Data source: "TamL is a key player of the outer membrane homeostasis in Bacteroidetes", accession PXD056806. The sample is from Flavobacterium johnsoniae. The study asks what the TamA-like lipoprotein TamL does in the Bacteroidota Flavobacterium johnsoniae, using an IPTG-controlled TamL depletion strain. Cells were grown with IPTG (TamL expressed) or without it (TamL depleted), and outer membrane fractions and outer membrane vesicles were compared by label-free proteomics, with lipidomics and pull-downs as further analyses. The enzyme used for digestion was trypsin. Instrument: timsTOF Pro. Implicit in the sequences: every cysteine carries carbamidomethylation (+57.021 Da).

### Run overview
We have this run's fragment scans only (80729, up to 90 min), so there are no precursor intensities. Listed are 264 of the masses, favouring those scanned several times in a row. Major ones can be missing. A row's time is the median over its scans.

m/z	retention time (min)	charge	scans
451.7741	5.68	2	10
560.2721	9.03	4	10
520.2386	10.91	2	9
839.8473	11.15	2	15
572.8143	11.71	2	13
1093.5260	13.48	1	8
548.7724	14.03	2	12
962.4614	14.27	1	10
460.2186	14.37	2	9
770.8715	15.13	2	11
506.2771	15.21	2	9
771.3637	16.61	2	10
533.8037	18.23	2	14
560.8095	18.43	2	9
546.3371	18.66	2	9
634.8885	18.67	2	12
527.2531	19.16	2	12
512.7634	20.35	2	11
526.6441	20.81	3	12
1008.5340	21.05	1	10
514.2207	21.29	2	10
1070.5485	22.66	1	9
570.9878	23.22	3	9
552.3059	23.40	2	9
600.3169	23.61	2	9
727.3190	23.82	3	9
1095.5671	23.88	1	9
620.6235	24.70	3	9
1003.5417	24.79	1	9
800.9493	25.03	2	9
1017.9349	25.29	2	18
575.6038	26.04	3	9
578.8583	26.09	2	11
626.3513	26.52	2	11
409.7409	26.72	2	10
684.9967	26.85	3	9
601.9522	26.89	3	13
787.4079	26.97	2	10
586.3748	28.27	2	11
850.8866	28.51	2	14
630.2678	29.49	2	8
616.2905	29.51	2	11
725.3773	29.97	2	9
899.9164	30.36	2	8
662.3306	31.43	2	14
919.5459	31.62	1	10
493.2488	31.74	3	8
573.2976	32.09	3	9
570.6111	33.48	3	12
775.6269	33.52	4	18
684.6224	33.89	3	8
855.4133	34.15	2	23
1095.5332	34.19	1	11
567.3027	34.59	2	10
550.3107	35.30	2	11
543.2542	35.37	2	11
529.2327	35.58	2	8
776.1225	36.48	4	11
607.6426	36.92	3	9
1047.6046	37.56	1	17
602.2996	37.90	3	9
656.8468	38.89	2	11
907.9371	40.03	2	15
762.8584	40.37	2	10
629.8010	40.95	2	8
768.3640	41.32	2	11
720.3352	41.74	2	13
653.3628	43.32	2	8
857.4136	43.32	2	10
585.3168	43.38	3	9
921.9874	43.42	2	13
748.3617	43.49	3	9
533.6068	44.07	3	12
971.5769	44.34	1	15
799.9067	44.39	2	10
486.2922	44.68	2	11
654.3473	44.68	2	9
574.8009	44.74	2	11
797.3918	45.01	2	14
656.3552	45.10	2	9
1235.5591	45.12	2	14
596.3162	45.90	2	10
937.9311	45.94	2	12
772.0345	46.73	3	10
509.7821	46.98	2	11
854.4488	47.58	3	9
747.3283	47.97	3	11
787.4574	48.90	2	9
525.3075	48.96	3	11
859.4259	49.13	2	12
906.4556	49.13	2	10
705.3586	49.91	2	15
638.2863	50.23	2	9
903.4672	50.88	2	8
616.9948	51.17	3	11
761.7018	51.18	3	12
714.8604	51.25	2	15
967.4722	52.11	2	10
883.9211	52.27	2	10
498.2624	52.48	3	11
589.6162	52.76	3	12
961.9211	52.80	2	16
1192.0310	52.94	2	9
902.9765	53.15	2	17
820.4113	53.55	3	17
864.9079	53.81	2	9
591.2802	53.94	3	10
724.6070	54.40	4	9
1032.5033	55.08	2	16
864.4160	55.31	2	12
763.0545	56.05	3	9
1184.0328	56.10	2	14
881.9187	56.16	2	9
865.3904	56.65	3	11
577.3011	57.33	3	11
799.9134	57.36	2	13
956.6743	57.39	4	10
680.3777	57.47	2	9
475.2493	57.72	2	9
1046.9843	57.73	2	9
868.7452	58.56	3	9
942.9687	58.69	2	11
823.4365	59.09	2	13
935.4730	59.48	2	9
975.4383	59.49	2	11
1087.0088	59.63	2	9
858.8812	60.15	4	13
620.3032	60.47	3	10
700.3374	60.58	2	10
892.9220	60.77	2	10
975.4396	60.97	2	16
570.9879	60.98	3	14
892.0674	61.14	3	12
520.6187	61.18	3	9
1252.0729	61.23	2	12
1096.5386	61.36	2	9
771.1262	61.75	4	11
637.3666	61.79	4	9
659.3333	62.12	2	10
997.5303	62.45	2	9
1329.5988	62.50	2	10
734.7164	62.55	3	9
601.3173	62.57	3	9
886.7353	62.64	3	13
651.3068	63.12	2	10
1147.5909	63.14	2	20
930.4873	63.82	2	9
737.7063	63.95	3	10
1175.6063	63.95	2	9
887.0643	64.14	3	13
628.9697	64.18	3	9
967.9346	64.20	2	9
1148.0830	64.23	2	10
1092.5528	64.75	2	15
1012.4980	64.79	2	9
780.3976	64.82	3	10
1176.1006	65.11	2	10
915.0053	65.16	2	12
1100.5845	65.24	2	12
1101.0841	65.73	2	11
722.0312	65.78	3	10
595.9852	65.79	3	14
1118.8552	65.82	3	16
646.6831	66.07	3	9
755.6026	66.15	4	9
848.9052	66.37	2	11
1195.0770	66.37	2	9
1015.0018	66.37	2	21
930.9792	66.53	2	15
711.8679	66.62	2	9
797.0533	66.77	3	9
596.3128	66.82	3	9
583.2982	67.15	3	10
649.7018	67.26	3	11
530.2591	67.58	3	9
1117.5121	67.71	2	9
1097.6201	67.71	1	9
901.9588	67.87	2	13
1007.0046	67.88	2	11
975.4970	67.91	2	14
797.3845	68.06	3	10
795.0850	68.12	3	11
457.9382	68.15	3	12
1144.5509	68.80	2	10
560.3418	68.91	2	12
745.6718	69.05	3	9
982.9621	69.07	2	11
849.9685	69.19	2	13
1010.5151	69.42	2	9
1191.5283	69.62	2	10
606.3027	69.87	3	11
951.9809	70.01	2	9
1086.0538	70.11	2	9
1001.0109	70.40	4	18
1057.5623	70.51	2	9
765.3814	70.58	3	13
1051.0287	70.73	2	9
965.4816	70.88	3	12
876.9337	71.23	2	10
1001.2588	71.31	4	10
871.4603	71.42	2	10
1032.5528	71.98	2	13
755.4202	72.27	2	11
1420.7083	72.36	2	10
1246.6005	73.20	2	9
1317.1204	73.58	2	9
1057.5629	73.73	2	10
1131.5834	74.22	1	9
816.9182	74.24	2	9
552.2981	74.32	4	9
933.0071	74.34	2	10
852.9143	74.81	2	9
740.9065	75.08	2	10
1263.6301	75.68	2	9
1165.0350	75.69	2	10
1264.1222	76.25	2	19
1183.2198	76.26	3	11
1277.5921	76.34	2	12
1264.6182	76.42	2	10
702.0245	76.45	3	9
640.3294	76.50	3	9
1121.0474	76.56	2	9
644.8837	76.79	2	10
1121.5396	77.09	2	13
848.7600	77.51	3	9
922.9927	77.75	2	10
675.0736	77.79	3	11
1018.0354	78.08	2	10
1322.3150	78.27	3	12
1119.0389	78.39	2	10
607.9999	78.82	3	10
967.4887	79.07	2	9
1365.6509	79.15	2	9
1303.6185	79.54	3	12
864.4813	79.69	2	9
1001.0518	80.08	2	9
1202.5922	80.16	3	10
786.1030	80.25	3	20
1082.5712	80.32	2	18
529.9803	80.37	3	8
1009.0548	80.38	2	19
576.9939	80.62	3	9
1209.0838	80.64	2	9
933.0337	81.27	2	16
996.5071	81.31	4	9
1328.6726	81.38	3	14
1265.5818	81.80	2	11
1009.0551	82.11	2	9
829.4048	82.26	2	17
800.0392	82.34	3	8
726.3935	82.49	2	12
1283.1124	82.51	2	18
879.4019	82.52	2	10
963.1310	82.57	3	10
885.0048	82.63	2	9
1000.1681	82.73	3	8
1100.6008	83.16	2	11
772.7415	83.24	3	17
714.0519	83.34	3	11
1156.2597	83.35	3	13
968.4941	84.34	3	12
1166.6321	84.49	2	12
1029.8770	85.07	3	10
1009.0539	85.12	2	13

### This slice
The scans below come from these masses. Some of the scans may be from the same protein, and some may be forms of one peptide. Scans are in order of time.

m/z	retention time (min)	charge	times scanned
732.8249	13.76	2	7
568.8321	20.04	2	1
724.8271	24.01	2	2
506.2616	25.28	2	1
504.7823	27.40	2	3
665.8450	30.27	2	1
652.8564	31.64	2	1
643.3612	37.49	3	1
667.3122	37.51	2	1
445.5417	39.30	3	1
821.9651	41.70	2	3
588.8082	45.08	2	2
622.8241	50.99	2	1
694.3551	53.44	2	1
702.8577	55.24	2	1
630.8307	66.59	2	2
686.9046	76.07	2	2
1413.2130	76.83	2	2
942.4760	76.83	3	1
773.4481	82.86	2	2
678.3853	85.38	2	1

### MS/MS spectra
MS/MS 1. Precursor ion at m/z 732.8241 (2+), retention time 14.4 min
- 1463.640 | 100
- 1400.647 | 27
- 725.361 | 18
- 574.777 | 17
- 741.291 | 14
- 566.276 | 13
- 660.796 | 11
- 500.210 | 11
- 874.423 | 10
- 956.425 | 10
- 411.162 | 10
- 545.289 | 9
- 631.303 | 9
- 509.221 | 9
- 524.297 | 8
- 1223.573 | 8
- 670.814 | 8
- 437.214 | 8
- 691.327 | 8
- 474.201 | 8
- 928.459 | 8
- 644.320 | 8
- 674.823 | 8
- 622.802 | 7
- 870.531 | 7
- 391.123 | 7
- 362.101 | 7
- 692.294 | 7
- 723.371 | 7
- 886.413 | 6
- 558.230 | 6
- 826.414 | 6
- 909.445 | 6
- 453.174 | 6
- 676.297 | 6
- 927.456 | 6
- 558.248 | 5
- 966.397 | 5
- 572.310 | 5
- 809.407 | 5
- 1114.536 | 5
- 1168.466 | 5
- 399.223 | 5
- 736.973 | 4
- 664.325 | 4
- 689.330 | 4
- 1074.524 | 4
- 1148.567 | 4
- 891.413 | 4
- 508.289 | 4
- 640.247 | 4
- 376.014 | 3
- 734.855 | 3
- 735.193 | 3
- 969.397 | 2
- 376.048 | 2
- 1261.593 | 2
Peak labels: b5-CH4SO at 474.201, y10²⁺ at 566.276, b7-CH4SO at 676.297, y6 at 725.361, y7 at 826.414, y8-H2O at 909.445, y8 at 927.456, b9 at 966.397, y9 at 1074.524
Matches:
- GM(ox)EGFTTPETHNK (0.90)
Protein: glutaryl-CoA dehydrogenase (ETF) (SAMN05444388_101658, A0A1M5H1K0)

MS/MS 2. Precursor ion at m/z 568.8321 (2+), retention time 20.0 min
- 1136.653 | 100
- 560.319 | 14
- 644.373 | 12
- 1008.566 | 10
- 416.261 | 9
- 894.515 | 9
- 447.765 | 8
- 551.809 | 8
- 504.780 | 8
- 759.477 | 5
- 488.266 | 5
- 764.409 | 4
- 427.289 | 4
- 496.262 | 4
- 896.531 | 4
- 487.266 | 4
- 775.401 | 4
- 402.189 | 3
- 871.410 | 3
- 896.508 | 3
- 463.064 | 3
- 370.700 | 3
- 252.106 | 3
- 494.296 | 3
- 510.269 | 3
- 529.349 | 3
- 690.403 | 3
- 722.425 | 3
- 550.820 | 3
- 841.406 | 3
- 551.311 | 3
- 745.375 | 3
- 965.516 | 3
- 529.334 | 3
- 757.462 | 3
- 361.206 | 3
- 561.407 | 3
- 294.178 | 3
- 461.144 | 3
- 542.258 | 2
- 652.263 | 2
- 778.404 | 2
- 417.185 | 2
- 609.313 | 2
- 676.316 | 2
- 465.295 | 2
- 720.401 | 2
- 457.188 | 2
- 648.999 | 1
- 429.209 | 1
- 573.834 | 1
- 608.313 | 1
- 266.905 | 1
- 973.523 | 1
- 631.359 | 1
Peak labels: b6²⁺ at 361.206, y4 at 416.261, y8²⁺ at 447.765, y9-NH3²⁺ at 496.262, y9²⁺ at 504.780, y5 at 529.349, precursor-NH3²⁺ at 560.319, b5 at 608.313, y6 at 644.373, y7 at 757.462, y8 at 894.515, y9 at 1008.566, precursor at 1136.653
Matches:
- KNHIDIIGAR (0.99)
Protein: UvrABC system protein A (SAMN05444388_105175, A0A1M7BNG6)

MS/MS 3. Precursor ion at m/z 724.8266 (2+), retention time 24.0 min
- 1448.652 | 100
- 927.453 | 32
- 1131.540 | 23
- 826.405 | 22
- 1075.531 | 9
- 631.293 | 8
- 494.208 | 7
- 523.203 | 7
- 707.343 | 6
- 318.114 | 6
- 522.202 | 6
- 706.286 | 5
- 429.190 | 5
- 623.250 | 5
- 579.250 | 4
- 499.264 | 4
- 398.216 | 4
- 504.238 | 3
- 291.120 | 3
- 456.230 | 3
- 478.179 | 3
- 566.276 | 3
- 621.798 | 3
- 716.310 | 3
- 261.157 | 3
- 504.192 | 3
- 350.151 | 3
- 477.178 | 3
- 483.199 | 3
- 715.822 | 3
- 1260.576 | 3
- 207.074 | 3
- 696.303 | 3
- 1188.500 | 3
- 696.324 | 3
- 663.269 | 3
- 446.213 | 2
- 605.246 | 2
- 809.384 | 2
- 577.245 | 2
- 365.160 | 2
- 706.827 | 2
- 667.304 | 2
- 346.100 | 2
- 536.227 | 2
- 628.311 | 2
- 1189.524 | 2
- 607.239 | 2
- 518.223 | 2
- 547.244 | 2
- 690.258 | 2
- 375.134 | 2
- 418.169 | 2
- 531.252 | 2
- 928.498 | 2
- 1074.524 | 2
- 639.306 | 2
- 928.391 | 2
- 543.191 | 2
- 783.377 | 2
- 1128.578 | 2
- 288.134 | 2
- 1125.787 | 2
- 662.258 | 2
Relative to scan 1, the neutral mass is about 16.00 Da lighter. The peaks in common include that scan's y7, y8, y9 and y10²⁺.
Peak labels: y2 at 261.157, b3 at 318.114, b4 at 375.134, y3 at 398.216, a5 at 494.208, y4 at 499.264, b5-H2O at 504.192, b5 at 522.202, y10²⁺ at 566.276, int(PETHN) at 579.250, b6-H2O at 605.246, y11-H2O²⁺ at 621.798, b6 at 623.250, y5 at 628.311, y12²⁺ at 696.324, b7-H2O at 706.286, y6-H2O at 707.343, precursor-H2O²⁺ at 715.822, precursor-NH3²⁺ at 716.310, y7-NH3 at 809.384, y7 at 826.405, y8 at 927.453, y9 at 1074.524, y10 at 1131.540, b11 at 1188.500, y11 at 1260.576, precursor at 1448.652
Matches:
- GMEGFTTPETHNK (0.99)
Protein: glutaryl-CoA dehydrogenase (ETF) (SAMN05444388_101658, A0A1M5H1K0)

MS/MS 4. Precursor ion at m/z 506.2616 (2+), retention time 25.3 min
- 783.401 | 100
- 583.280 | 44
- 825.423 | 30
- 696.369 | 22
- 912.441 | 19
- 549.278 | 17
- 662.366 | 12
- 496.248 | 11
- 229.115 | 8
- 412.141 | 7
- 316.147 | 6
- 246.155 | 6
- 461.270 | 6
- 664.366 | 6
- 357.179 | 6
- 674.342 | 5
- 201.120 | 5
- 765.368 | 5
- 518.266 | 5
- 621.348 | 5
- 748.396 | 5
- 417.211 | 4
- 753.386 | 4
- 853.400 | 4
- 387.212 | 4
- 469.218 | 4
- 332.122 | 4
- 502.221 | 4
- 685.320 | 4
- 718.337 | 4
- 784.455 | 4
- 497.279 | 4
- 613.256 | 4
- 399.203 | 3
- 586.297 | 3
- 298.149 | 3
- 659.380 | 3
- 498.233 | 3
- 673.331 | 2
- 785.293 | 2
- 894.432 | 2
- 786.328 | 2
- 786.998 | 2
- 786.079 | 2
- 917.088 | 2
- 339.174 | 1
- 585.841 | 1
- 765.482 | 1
Peak labels: a2 at 201.120, b2 at 229.115, y2 at 246.155, b3 at 316.147, y4 at 496.248, y5 at 583.280, y6 at 696.369, y7 at 783.401, y8-H2O at 894.432, y8 at 912.441
Matches:
- VESLSSYAR (0.99)
Protein: UvrABC system protein A (SAMN05444388_105175, A0A1M7BNG6)

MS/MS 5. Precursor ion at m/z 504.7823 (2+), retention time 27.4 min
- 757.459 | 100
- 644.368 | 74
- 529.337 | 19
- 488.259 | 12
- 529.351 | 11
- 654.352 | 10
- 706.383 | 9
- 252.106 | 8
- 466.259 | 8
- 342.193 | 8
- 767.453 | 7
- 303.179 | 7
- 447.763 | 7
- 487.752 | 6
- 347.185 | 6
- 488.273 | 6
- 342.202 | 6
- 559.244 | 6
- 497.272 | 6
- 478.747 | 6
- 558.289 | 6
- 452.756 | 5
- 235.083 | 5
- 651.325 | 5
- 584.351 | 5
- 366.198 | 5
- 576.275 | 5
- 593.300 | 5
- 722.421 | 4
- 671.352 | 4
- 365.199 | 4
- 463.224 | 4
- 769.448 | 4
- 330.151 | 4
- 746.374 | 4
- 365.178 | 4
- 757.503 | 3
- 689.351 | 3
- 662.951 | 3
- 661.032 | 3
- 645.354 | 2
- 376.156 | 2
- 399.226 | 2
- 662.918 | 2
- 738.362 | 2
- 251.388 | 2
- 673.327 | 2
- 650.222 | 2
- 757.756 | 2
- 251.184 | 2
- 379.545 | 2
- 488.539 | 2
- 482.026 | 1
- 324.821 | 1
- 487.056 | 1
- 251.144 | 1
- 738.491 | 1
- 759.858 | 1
Against scan 2, the neutral mass is about 128.10 Da lighter. Recurring here: scan 2's y5, y6, y7 and y8²⁺.
Peak labels: b2-NH3 at 235.083, b2 at 252.106, y3 at 303.179, int(IDI) at 342.202, b3-H2O at 347.185, b3 at 365.199, int(DIIG) at 399.226, y8²⁺ at 447.763, y5 at 529.351, b5-NH3 at 576.275, b5 at 593.300, y6 at 644.368, b6-NH3 at 689.351, b6 at 706.383, b7-NH3 at 746.374, y7 at 757.459
Matches:
- NHIDIIGAR (0.99)
Protein: UvrABC system protein A (SAMN05444388_105175, A0A1M7BNG6)

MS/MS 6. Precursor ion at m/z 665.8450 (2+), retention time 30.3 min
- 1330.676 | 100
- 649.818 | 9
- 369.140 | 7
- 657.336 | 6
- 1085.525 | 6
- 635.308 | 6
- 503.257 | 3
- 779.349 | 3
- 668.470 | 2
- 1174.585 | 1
Peak labels: b5 at 635.308, precursor-NH3²⁺ at 657.336, b9 at 1085.525, y10 at 1174.585, precursor at 1330.676
Matches:
- RYVESLSSYAR (0.90)
Protein: UvrABC system protein A (SAMN05444388_105175, A0A1M7BNG6)

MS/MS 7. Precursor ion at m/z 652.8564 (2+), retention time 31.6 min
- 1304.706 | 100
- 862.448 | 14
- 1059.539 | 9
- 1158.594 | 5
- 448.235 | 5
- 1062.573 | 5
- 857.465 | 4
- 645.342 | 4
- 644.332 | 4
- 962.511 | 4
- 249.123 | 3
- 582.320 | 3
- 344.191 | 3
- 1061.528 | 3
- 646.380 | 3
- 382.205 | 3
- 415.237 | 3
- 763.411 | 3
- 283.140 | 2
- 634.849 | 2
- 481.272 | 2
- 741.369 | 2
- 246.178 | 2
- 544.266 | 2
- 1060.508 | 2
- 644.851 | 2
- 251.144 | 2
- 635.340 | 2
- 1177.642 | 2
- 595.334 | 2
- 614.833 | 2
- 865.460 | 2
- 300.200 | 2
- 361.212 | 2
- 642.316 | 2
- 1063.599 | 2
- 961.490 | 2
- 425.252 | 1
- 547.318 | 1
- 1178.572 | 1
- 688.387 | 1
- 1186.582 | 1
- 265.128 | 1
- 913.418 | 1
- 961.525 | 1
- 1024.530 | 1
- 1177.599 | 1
Peak labels: y2 at 246.178, b3 at 344.191, y3 at 361.212, b4-H2O at 425.252, y4 at 448.235, y9²⁺ at 481.272, y5 at 547.318, b6-NH3 at 642.316, precursor-NH3²⁺ at 644.332, y6 at 646.380, b7-NH3 at 741.369, b8 at 857.465, y8 at 862.448, y9 at 961.525, b10 at 1059.539, y10 at 1062.573, b11 at 1158.594, precursor at 1304.706
Matches:
- KNTVTDVVSDVK (0.99)
Protein: UvrABC system protein A (SAMN05444388_105175, A0A1M7BNG6)

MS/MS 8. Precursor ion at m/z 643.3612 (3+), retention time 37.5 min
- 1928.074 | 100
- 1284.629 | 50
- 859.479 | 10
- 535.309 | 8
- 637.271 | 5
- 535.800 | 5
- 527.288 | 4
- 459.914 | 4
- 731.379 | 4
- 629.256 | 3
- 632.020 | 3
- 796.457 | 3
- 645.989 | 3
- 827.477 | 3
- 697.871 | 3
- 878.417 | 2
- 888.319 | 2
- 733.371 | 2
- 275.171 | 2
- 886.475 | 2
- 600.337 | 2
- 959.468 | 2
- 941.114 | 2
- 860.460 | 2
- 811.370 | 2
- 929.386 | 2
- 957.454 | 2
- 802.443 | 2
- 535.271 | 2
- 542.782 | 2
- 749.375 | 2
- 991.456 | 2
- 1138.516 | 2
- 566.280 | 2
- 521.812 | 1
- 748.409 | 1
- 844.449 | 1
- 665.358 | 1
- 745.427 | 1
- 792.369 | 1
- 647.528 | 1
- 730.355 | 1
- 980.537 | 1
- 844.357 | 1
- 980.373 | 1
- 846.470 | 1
Peak labels: y2 at 275.171, b4 at 527.288, b9²⁺ at 535.309, b13-H2O²⁺ at 697.871, b6 at 731.379, y6 at 745.427, y7 at 802.443, b7 at 859.479, precursor at 1928.074
Matches:
- ERIQFGKPIGGTQLQQK (0.90)
Protein: glutaryl-CoA dehydrogenase (ETF) (SAMN05444388_101658, A0A1M5H1K0)

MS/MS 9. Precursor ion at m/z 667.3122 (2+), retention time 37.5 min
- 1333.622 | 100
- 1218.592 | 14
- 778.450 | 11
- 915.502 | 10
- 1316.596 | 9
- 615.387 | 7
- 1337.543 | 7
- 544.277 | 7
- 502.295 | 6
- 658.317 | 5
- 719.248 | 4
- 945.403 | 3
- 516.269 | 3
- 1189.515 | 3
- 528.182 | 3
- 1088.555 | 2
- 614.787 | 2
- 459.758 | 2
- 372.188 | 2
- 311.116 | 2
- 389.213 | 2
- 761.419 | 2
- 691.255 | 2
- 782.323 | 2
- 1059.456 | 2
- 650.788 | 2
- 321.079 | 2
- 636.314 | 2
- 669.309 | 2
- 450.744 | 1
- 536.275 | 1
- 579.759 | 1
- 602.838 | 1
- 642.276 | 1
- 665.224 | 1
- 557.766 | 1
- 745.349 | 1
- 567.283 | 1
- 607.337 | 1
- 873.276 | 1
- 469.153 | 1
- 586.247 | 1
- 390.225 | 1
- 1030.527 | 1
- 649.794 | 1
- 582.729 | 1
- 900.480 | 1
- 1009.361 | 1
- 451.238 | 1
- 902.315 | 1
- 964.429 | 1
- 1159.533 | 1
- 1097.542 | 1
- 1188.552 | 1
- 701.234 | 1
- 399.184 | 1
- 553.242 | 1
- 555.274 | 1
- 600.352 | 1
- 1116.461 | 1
Peak labels: y4-NH3 at 372.188, y4 at 389.213, y5 at 502.295, y10²⁺ at 544.277, y6 at 615.387, precursor-H2O²⁺ at 658.317, b6-H2O at 701.234, b6 at 719.248, y7-NH3 at 761.419, y7 at 778.450, y8 at 915.502, b8 at 945.403, y9 at 1030.527, b9 at 1059.456, b10 at 1116.461, y11 at 1218.592, precursor at 1333.622
Matches:
- DMGDHYLLNGAK (0.99)
Protein: glutaryl-CoA dehydrogenase (ETF) (SAMN05444388_101658, A0A1M5H1K0)

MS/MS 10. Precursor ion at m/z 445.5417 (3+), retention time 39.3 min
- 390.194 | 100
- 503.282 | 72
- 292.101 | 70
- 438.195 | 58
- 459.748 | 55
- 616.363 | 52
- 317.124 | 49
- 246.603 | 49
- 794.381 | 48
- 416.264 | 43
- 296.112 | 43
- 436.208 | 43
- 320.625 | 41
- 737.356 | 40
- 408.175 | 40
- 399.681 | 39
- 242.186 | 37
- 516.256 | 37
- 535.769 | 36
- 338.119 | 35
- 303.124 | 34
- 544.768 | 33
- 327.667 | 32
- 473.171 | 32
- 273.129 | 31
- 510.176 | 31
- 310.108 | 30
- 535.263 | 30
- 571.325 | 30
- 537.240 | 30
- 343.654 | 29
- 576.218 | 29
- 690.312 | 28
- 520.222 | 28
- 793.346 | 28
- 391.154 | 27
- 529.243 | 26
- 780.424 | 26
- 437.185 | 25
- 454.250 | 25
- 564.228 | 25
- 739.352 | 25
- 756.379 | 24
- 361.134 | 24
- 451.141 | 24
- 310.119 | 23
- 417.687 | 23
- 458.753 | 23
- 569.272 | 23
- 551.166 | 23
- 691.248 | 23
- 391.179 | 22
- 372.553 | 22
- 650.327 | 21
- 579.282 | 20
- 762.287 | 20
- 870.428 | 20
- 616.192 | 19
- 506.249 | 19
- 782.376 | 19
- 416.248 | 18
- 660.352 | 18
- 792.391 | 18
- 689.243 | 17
Peak labels: y4 at 390.194, y8²⁺ at 458.753, y5 at 503.282, y9²⁺ at 516.256, y10-H2O²⁺ at 535.769, y10²⁺ at 544.768, y6 at 616.363
Matches:
- DMGDHYLLN(deam)GAK (0.95)
Protein: glutaryl-CoA dehydrogenase (ETF) (SAMN05444388_101658, A0A1M5H1K0)

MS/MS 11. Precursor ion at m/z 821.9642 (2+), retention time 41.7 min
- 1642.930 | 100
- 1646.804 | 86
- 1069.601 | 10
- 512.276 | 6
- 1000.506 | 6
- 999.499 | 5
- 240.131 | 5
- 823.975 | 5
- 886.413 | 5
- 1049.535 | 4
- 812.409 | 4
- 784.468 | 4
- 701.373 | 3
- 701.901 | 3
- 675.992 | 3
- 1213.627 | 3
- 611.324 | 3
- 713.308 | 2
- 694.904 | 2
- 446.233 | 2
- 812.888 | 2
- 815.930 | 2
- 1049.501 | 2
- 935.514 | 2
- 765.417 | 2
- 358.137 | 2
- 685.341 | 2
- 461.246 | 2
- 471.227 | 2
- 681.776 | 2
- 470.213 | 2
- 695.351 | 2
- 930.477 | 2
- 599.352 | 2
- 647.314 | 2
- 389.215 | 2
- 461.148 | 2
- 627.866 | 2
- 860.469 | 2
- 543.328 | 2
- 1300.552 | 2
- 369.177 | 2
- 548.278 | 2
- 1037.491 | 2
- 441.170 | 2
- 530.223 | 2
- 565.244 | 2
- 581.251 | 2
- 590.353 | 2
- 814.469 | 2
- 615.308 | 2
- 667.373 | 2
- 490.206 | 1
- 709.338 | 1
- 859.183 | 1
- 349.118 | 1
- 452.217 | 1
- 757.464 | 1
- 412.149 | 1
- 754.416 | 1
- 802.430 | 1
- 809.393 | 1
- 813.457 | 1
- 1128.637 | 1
Peak labels: b3 at 389.215, b4 at 446.233, y11-H2O²⁺ at 590.353, y11²⁺ at 599.352, y12²⁺ at 627.866, y14²⁺ at 765.417, b7 at 784.468, y7 at 802.430, precursor-NH3²⁺ at 813.457, y10 at 1069.601
Matches:
- IQFGKPIGGTQLQQK (0.90)
Protein: glutaryl-CoA dehydrogenase (ETF) (SAMN05444388_101658, A0A1M5H1K0)

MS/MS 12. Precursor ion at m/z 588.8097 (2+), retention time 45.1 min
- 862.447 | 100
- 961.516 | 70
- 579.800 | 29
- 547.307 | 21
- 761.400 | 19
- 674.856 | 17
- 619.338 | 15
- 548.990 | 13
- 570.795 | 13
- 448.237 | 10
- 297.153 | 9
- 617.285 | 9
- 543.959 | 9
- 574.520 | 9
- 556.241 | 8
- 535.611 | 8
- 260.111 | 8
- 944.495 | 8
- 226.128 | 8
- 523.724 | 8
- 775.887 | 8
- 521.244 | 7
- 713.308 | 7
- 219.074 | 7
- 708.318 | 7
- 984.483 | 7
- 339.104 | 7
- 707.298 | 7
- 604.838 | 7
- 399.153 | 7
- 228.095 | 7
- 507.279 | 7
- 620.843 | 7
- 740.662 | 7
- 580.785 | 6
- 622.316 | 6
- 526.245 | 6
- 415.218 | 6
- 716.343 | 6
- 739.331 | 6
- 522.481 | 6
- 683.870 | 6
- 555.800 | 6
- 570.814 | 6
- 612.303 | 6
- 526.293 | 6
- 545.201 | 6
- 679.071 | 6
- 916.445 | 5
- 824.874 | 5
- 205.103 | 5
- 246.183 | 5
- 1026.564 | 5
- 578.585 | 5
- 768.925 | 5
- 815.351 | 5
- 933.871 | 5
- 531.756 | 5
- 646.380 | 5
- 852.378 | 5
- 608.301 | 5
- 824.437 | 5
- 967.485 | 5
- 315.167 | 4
Relative to scan 7, the neutral mass is about 128.09 Da lighter. Shared peaks include that scan's y2, y4, y5, y6, y8 and y9.
Peak labels: y2 at 246.183, b3-H2O at 297.153, b3 at 315.167, int(VTDV) at 415.218, y4 at 448.237, y5 at 547.307, precursor-H2O²⁺ at 579.800, b6-H2O at 612.303, y6 at 646.380, y7 at 761.400, y8 at 862.447, y9-NH3 at 944.495, y9 at 961.516
Matches:
- NTVTDVVSDVK (0.99)
Protein: UvrABC system protein A (SAMN05444388_105175, A0A1M7BNG6)

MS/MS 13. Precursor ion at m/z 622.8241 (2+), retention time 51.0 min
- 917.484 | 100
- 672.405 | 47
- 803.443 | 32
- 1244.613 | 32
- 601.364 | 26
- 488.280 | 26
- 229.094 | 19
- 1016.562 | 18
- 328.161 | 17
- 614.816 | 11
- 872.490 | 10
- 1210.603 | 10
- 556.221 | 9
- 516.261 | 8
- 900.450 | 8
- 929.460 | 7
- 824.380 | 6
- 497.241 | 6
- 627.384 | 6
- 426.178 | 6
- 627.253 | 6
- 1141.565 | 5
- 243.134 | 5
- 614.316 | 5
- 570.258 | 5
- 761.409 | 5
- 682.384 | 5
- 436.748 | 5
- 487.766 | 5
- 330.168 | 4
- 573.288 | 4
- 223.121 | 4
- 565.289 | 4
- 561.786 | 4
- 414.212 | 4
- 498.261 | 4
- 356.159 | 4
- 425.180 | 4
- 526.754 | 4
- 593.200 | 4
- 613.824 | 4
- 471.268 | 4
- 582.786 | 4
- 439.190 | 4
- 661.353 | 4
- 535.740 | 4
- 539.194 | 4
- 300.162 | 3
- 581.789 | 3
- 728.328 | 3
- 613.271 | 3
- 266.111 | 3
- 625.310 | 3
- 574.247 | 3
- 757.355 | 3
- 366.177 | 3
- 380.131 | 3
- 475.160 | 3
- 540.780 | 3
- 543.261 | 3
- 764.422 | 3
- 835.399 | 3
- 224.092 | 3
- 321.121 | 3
Peak labels: b2 at 229.094, int(IE) at 243.134, a3 at 300.162, b3 at 328.161, b4-NH3 at 425.180, y4 at 488.280, b5-NH3 at 556.221, y5 at 601.364, precursor-H2O²⁺ at 613.824, precursor-NH3²⁺ at 614.316, b6-NH3 at 627.253, y6 at 672.405, b7 at 757.355, y7 at 803.443, y8-NH3 at 900.450, y8 at 917.484, y9 at 1016.562
Matches:
- NNVNMAIEIAR (0.99)
Protein: glutaryl-CoA dehydrogenase (ETF) (SAMN05444388_101658, A0A1M5H1K0)

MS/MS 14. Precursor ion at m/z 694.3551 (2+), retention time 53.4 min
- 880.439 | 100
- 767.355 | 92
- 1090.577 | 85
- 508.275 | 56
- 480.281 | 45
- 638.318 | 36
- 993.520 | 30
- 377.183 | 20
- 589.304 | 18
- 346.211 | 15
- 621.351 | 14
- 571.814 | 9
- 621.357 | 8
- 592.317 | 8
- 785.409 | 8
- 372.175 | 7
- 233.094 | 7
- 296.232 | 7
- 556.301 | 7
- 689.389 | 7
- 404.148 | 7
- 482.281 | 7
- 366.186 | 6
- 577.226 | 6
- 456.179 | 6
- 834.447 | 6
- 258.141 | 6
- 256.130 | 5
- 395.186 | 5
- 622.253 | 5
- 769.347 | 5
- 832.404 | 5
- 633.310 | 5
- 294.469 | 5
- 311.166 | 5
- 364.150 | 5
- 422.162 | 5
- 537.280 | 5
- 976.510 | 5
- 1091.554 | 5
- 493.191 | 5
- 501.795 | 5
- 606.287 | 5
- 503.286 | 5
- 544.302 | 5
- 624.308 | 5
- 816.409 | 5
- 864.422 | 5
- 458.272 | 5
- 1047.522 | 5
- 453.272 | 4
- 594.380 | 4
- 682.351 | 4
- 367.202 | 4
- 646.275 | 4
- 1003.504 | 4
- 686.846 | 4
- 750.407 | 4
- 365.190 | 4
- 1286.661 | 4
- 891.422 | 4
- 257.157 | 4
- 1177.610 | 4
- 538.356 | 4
Peak labels: y2-NH3 at 258.141, y3 at 346.211, int(EYA) at 364.150, int(IEE) at 372.175, b4-H2O at 377.183, b4 at 395.186, int(PIIE) at 453.272, a5 at 480.281, int(EEYA) at 493.191, b5 at 508.275, y9-NH3²⁺ at 537.280, y10²⁺ at 589.304, b6 at 621.357, y5 at 638.318, b7 at 750.407, y6 at 767.355, y7 at 880.439, y8-NH3 at 976.510, y8 at 993.520, y9 at 1090.577, y10 at 1177.610
Matches:
- (pyro)-EVSPIIEEYAQK (0.75)
Protein: glutaryl-CoA dehydrogenase (ETF) (SAMN05444388_101658, A0A1M5H1K0), if the peptide is right

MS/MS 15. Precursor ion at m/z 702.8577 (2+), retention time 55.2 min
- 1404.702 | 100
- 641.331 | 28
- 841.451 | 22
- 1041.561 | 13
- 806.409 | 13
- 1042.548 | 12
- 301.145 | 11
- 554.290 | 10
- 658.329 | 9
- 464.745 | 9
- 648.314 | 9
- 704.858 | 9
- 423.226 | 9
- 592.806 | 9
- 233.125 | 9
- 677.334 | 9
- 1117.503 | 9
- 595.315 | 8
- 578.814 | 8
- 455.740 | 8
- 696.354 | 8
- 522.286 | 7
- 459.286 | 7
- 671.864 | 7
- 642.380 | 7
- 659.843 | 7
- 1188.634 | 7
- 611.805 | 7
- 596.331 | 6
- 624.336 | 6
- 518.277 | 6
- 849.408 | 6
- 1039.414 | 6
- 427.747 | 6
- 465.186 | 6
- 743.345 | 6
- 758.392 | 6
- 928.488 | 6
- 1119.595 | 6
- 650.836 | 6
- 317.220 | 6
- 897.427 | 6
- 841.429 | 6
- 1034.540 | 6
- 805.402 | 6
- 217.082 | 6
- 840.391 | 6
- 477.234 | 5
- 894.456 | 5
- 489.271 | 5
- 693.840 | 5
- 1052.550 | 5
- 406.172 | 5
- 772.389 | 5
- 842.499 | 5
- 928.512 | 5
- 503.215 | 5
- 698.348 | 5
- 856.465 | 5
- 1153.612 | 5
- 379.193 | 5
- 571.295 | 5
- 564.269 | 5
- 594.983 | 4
Peak labels: b2 at 217.082, y8-H2O²⁺ at 455.740, y8²⁺ at 464.745, b4 at 477.234, b5 at 564.269, y5 at 641.331, y11-NH3²⁺ at 650.836, y7 at 841.451, y8 at 928.488, y9 at 1041.561, b10 at 1117.503, y10 at 1188.634, precursor at 1404.702
Matches:
- SEFLSTVSHELR (0.99)
Protein: histidine kinase (BKM63_02530, A0A1J7BWT0)

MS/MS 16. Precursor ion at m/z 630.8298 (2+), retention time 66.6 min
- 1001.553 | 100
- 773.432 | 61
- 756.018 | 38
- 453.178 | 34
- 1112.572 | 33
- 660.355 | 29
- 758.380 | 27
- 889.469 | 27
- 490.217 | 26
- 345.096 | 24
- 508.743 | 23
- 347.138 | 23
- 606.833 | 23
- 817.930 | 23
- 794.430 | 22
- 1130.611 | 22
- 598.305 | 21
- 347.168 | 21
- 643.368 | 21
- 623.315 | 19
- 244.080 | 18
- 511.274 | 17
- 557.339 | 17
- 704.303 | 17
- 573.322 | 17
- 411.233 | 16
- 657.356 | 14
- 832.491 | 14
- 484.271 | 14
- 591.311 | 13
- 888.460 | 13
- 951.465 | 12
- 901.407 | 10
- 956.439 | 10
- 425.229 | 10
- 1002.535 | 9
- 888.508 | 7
Peak labels: y5 at 573.322, y6 at 660.355, y7 at 773.432, y8 at 888.460, y9 at 1001.553, y10-NH3 at 1112.572
Matches:
- MQIDLSTLDPK (0.99)
Protein: UvrABC system protein A (SAMN05444388_105175, A0A1M7BNG6)

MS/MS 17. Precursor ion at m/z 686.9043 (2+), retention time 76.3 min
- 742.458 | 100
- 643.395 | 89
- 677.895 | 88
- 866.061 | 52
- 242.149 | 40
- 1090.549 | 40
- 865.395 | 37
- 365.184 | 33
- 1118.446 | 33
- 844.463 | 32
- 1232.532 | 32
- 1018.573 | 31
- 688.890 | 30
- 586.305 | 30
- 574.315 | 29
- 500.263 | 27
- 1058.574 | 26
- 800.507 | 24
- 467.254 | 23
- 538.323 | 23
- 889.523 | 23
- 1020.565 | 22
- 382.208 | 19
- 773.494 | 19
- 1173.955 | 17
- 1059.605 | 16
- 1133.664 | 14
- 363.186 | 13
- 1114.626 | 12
Peak labels: b2 at 242.149, b4-NH3 at 467.254, y5 at 643.395, precursor-H2O²⁺ at 677.895, y6 at 742.458, b7 at 844.463, y7 at 889.523, y8 at 1018.573, y9-NH3 at 1114.626
Matches:
- QILEFVNIIQR (0.99)
Protein: Biopolymer transport protein ExbB (SAMN05444388_103446, A0A1M7D231)

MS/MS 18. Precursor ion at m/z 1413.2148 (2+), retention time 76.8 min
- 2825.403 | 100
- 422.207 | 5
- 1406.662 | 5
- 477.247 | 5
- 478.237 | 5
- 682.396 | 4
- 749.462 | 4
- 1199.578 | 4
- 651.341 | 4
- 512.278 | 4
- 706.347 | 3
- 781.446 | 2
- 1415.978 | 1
Peak labels: y4 at 477.247, b5 at 512.278, b7 at 682.396, b8 at 781.446, precursor at 2825.403
Matches:
- VLQNGGLVIYPTDTVYGLGCDITNSR (0.60)
Protein: Threonylcarbamoyl-AMP synthase (BKM63_17730, A0A1J7BPT0), if the peptide is right

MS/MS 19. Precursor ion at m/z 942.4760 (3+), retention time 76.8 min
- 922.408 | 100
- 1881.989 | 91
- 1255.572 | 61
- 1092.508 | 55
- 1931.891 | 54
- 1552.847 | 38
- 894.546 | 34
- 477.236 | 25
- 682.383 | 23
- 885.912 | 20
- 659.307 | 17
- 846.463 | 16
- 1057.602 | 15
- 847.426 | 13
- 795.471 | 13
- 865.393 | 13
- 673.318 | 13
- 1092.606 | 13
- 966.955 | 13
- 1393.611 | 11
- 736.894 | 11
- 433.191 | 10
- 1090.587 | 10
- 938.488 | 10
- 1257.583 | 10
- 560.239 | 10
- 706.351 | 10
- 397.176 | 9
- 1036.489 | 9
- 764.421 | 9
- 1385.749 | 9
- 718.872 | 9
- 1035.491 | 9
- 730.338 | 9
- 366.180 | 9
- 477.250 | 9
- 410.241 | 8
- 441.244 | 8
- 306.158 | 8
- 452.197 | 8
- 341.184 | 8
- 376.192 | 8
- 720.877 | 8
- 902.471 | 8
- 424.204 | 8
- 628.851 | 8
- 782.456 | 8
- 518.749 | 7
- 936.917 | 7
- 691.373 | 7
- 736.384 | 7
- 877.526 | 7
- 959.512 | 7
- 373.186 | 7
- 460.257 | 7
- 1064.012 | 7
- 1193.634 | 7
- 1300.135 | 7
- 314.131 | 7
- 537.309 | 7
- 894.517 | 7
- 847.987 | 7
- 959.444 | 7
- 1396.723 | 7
Peak labels: y3 at 376.192, y7²⁺ at 433.191, y4 at 477.236, b7 at 682.383, b8-NH3 at 764.421, y7 at 865.393, b9-NH3 at 877.526, b9 at 894.546, y8 at 922.408, y9 at 1035.491, y9+i at 1036.489, b10 at 1057.602, y19-NH3²⁺ at 1064.012, y10 at 1092.508, y11 at 1255.572, b15-H2O at 1552.847, y17 at 1931.891
Matches:
- VLQNGGLVIYPTDTVYGLGCDITNSR (0.90)
Protein: Threonylcarbamoyl-AMP synthase (BKM63_17730, A0A1J7BPT0)

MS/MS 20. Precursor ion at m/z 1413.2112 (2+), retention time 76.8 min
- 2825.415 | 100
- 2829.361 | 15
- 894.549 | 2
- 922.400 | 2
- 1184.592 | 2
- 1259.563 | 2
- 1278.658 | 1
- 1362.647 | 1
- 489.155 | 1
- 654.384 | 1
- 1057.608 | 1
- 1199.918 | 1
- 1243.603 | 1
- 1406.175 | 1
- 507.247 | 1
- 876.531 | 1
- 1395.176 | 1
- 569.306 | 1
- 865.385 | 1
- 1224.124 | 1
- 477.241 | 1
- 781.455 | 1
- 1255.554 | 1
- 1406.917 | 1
The same neutral mass as scan 19, at another charge and at about the same time. Recurring here: scan 19's b9, b10, y4, y7, y8 and y11.
Peak labels: y4 at 477.241, b6 at 569.306, b8 at 781.455, y7 at 865.385, b9-H2O at 876.531, b9 at 894.549, y8 at 922.400, b10 at 1057.608, y11 at 1255.554, precursor at 2825.415
Matches:
- VLQNGGLVIYPTDTVYGLGCDITNSR (0.90)
Protein: Threonylcarbamoyl-AMP synthase (BKM63_17730, A0A1J7BPT0)

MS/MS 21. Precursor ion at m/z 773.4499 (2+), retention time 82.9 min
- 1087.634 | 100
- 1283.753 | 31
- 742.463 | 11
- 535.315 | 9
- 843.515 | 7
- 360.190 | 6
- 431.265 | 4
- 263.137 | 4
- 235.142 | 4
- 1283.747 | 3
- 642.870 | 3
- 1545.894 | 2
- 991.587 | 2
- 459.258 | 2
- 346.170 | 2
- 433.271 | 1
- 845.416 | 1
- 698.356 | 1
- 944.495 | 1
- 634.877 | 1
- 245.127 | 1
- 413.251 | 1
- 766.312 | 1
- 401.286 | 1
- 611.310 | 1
Peak labels: a2 at 235.142, b2-H2O at 245.127, b2 at 263.137, b3 at 360.190, y3 at 401.286, y7-H2O²⁺ at 413.251, a4 at 431.265, b4 at 459.258, y9-H2O²⁺ at 535.315, y6 at 742.463, y7 at 843.515, y9 at 1087.634, y11 at 1283.753
Matches:
- YVPVPFTPLMIIR (0.99)
Protein: Biosynthetic peptidoglycan transglycosylase (mtgA, A0A1M5TH98)

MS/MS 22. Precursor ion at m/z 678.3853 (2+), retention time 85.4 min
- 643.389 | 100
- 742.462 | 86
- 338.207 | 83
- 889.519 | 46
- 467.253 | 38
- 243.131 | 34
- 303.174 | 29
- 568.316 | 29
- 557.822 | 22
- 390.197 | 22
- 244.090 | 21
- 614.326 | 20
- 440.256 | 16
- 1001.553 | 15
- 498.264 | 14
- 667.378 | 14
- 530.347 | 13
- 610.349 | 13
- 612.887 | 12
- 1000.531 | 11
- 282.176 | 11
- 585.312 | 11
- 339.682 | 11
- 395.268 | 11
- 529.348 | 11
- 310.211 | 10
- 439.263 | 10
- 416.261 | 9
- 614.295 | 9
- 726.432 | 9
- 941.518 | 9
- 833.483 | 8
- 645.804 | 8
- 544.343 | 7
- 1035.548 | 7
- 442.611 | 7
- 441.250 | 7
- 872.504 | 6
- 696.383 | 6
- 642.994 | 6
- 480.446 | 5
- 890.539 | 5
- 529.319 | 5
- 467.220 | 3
Compared with scan 17, this peptide measures about 17.04 Da lighter. Shared peaks include scan 17's y5, y6 and y7.
Peak labels: y2 at 303.174, a3 at 310.211, b3 at 338.207, y3 at 416.261, b4 at 467.253, y4 at 529.348, y9-NH3²⁺ at 557.822, b5 at 614.326, y5 at 643.389, y6 at 742.462, y7-NH3 at 872.504, y7 at 889.519, y8-NH3 at 1001.553
Matches:
- (pyro)-QILEFVNIIQR (0.99)
Protein: Biopolymer transport protein ExbB (SAMN05444388_103446, A0A1M7D231)

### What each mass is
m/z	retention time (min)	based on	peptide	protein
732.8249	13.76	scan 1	GM(ox)EGFTTPETHNK	glutaryl-CoA dehydrogenase (ETF) (A0A1M5H1K0)
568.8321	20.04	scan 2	KNHIDIIGAR	UvrABC system protein A (A0A1M7BNG6)
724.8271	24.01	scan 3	GMEGFTTPETHNK	glutaryl-CoA dehydrogenase (ETF) (A0A1M5H1K0)
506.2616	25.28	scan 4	VESLSSYAR	UvrABC system protein A (A0A1M7BNG6)
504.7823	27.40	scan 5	NHIDIIGAR	UvrABC system protein A (A0A1M7BNG6)
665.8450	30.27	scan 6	RYVESLSSYAR	UvrABC system protein A (A0A1M7BNG6)
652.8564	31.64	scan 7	KNTVTDVVSDVK	UvrABC system protein A (A0A1M7BNG6)
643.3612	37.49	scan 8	ERIQFGKPIGGTQLQQK	glutaryl-CoA dehydrogenase (ETF) (A0A1M5H1K0)
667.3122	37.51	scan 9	DMGDHYLLNGAK	glutaryl-CoA dehydrogenase (ETF) (A0A1M5H1K0)
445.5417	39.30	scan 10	DMGDHYLLN(deam)GAK	glutaryl-CoA dehydrogenase (ETF) (A0A1M5H1K0)
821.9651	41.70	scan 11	IQFGKPIGGTQLQQK	glutaryl-CoA dehydrogenase (ETF) (A0A1M5H1K0)
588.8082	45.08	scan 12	NTVTDVVSDVK	UvrABC system protein A (A0A1M7BNG6)
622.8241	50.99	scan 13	NNVNMAIEIAR	glutaryl-CoA dehydrogenase (ETF) (A0A1M5H1K0)
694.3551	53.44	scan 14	(pyro)-EVSPIIEEYAQK (uncertain)	glutaryl-CoA dehydrogenase (ETF) (A0A1M5H1K0), if the peptide is right
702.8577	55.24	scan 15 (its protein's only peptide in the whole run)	SEFLSTVSHELR	histidine kinase (A0A1J7BWT0) (rests on one peptide)
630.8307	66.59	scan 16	MQIDLSTLDPK	UvrABC system protein A (A0A1M7BNG6)
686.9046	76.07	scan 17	QILEFVNIIQR	Biopolymer transport protein ExbB (A0A1M7D231)
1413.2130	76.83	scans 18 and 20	VLQNGGLVIYPTDTVYGLGCDITNSR	Threonylcarbamoyl-AMP synthase (A0A1J7BPT0)
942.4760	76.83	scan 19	VLQNGGLVIYPTDTVYGLGCDITNSR	Threonylcarbamoyl-AMP synthase (A0A1J7BPT0)
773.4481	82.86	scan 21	YVPVPFTPLMIIR	mtgA
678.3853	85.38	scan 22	(pyro)-QILEFVNIIQR	Biopolymer transport protein ExbB (A0A1M7D231)

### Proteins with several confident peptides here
- Scans 1, 3, 8, 9, 10, 11 and 13: 5 peptides of glutaryl-CoA dehydrogenase (ETF) (SAMN05444388_101658, A0A1M5H1K0). These scans cover residues 156-167, 198-210, 275-291 and 330-340 of its 393 residues. Scan 14 may belong here too.
- Scans 2, 4, 5, 6, 7, 12 and 16: 7 peptides of UvrABC system protein A (SAMN05444388_105175, A0A1M7BNG6). These scans cover residues 1-11, 62-72, 139-150 and 598-607 of its 931 residues.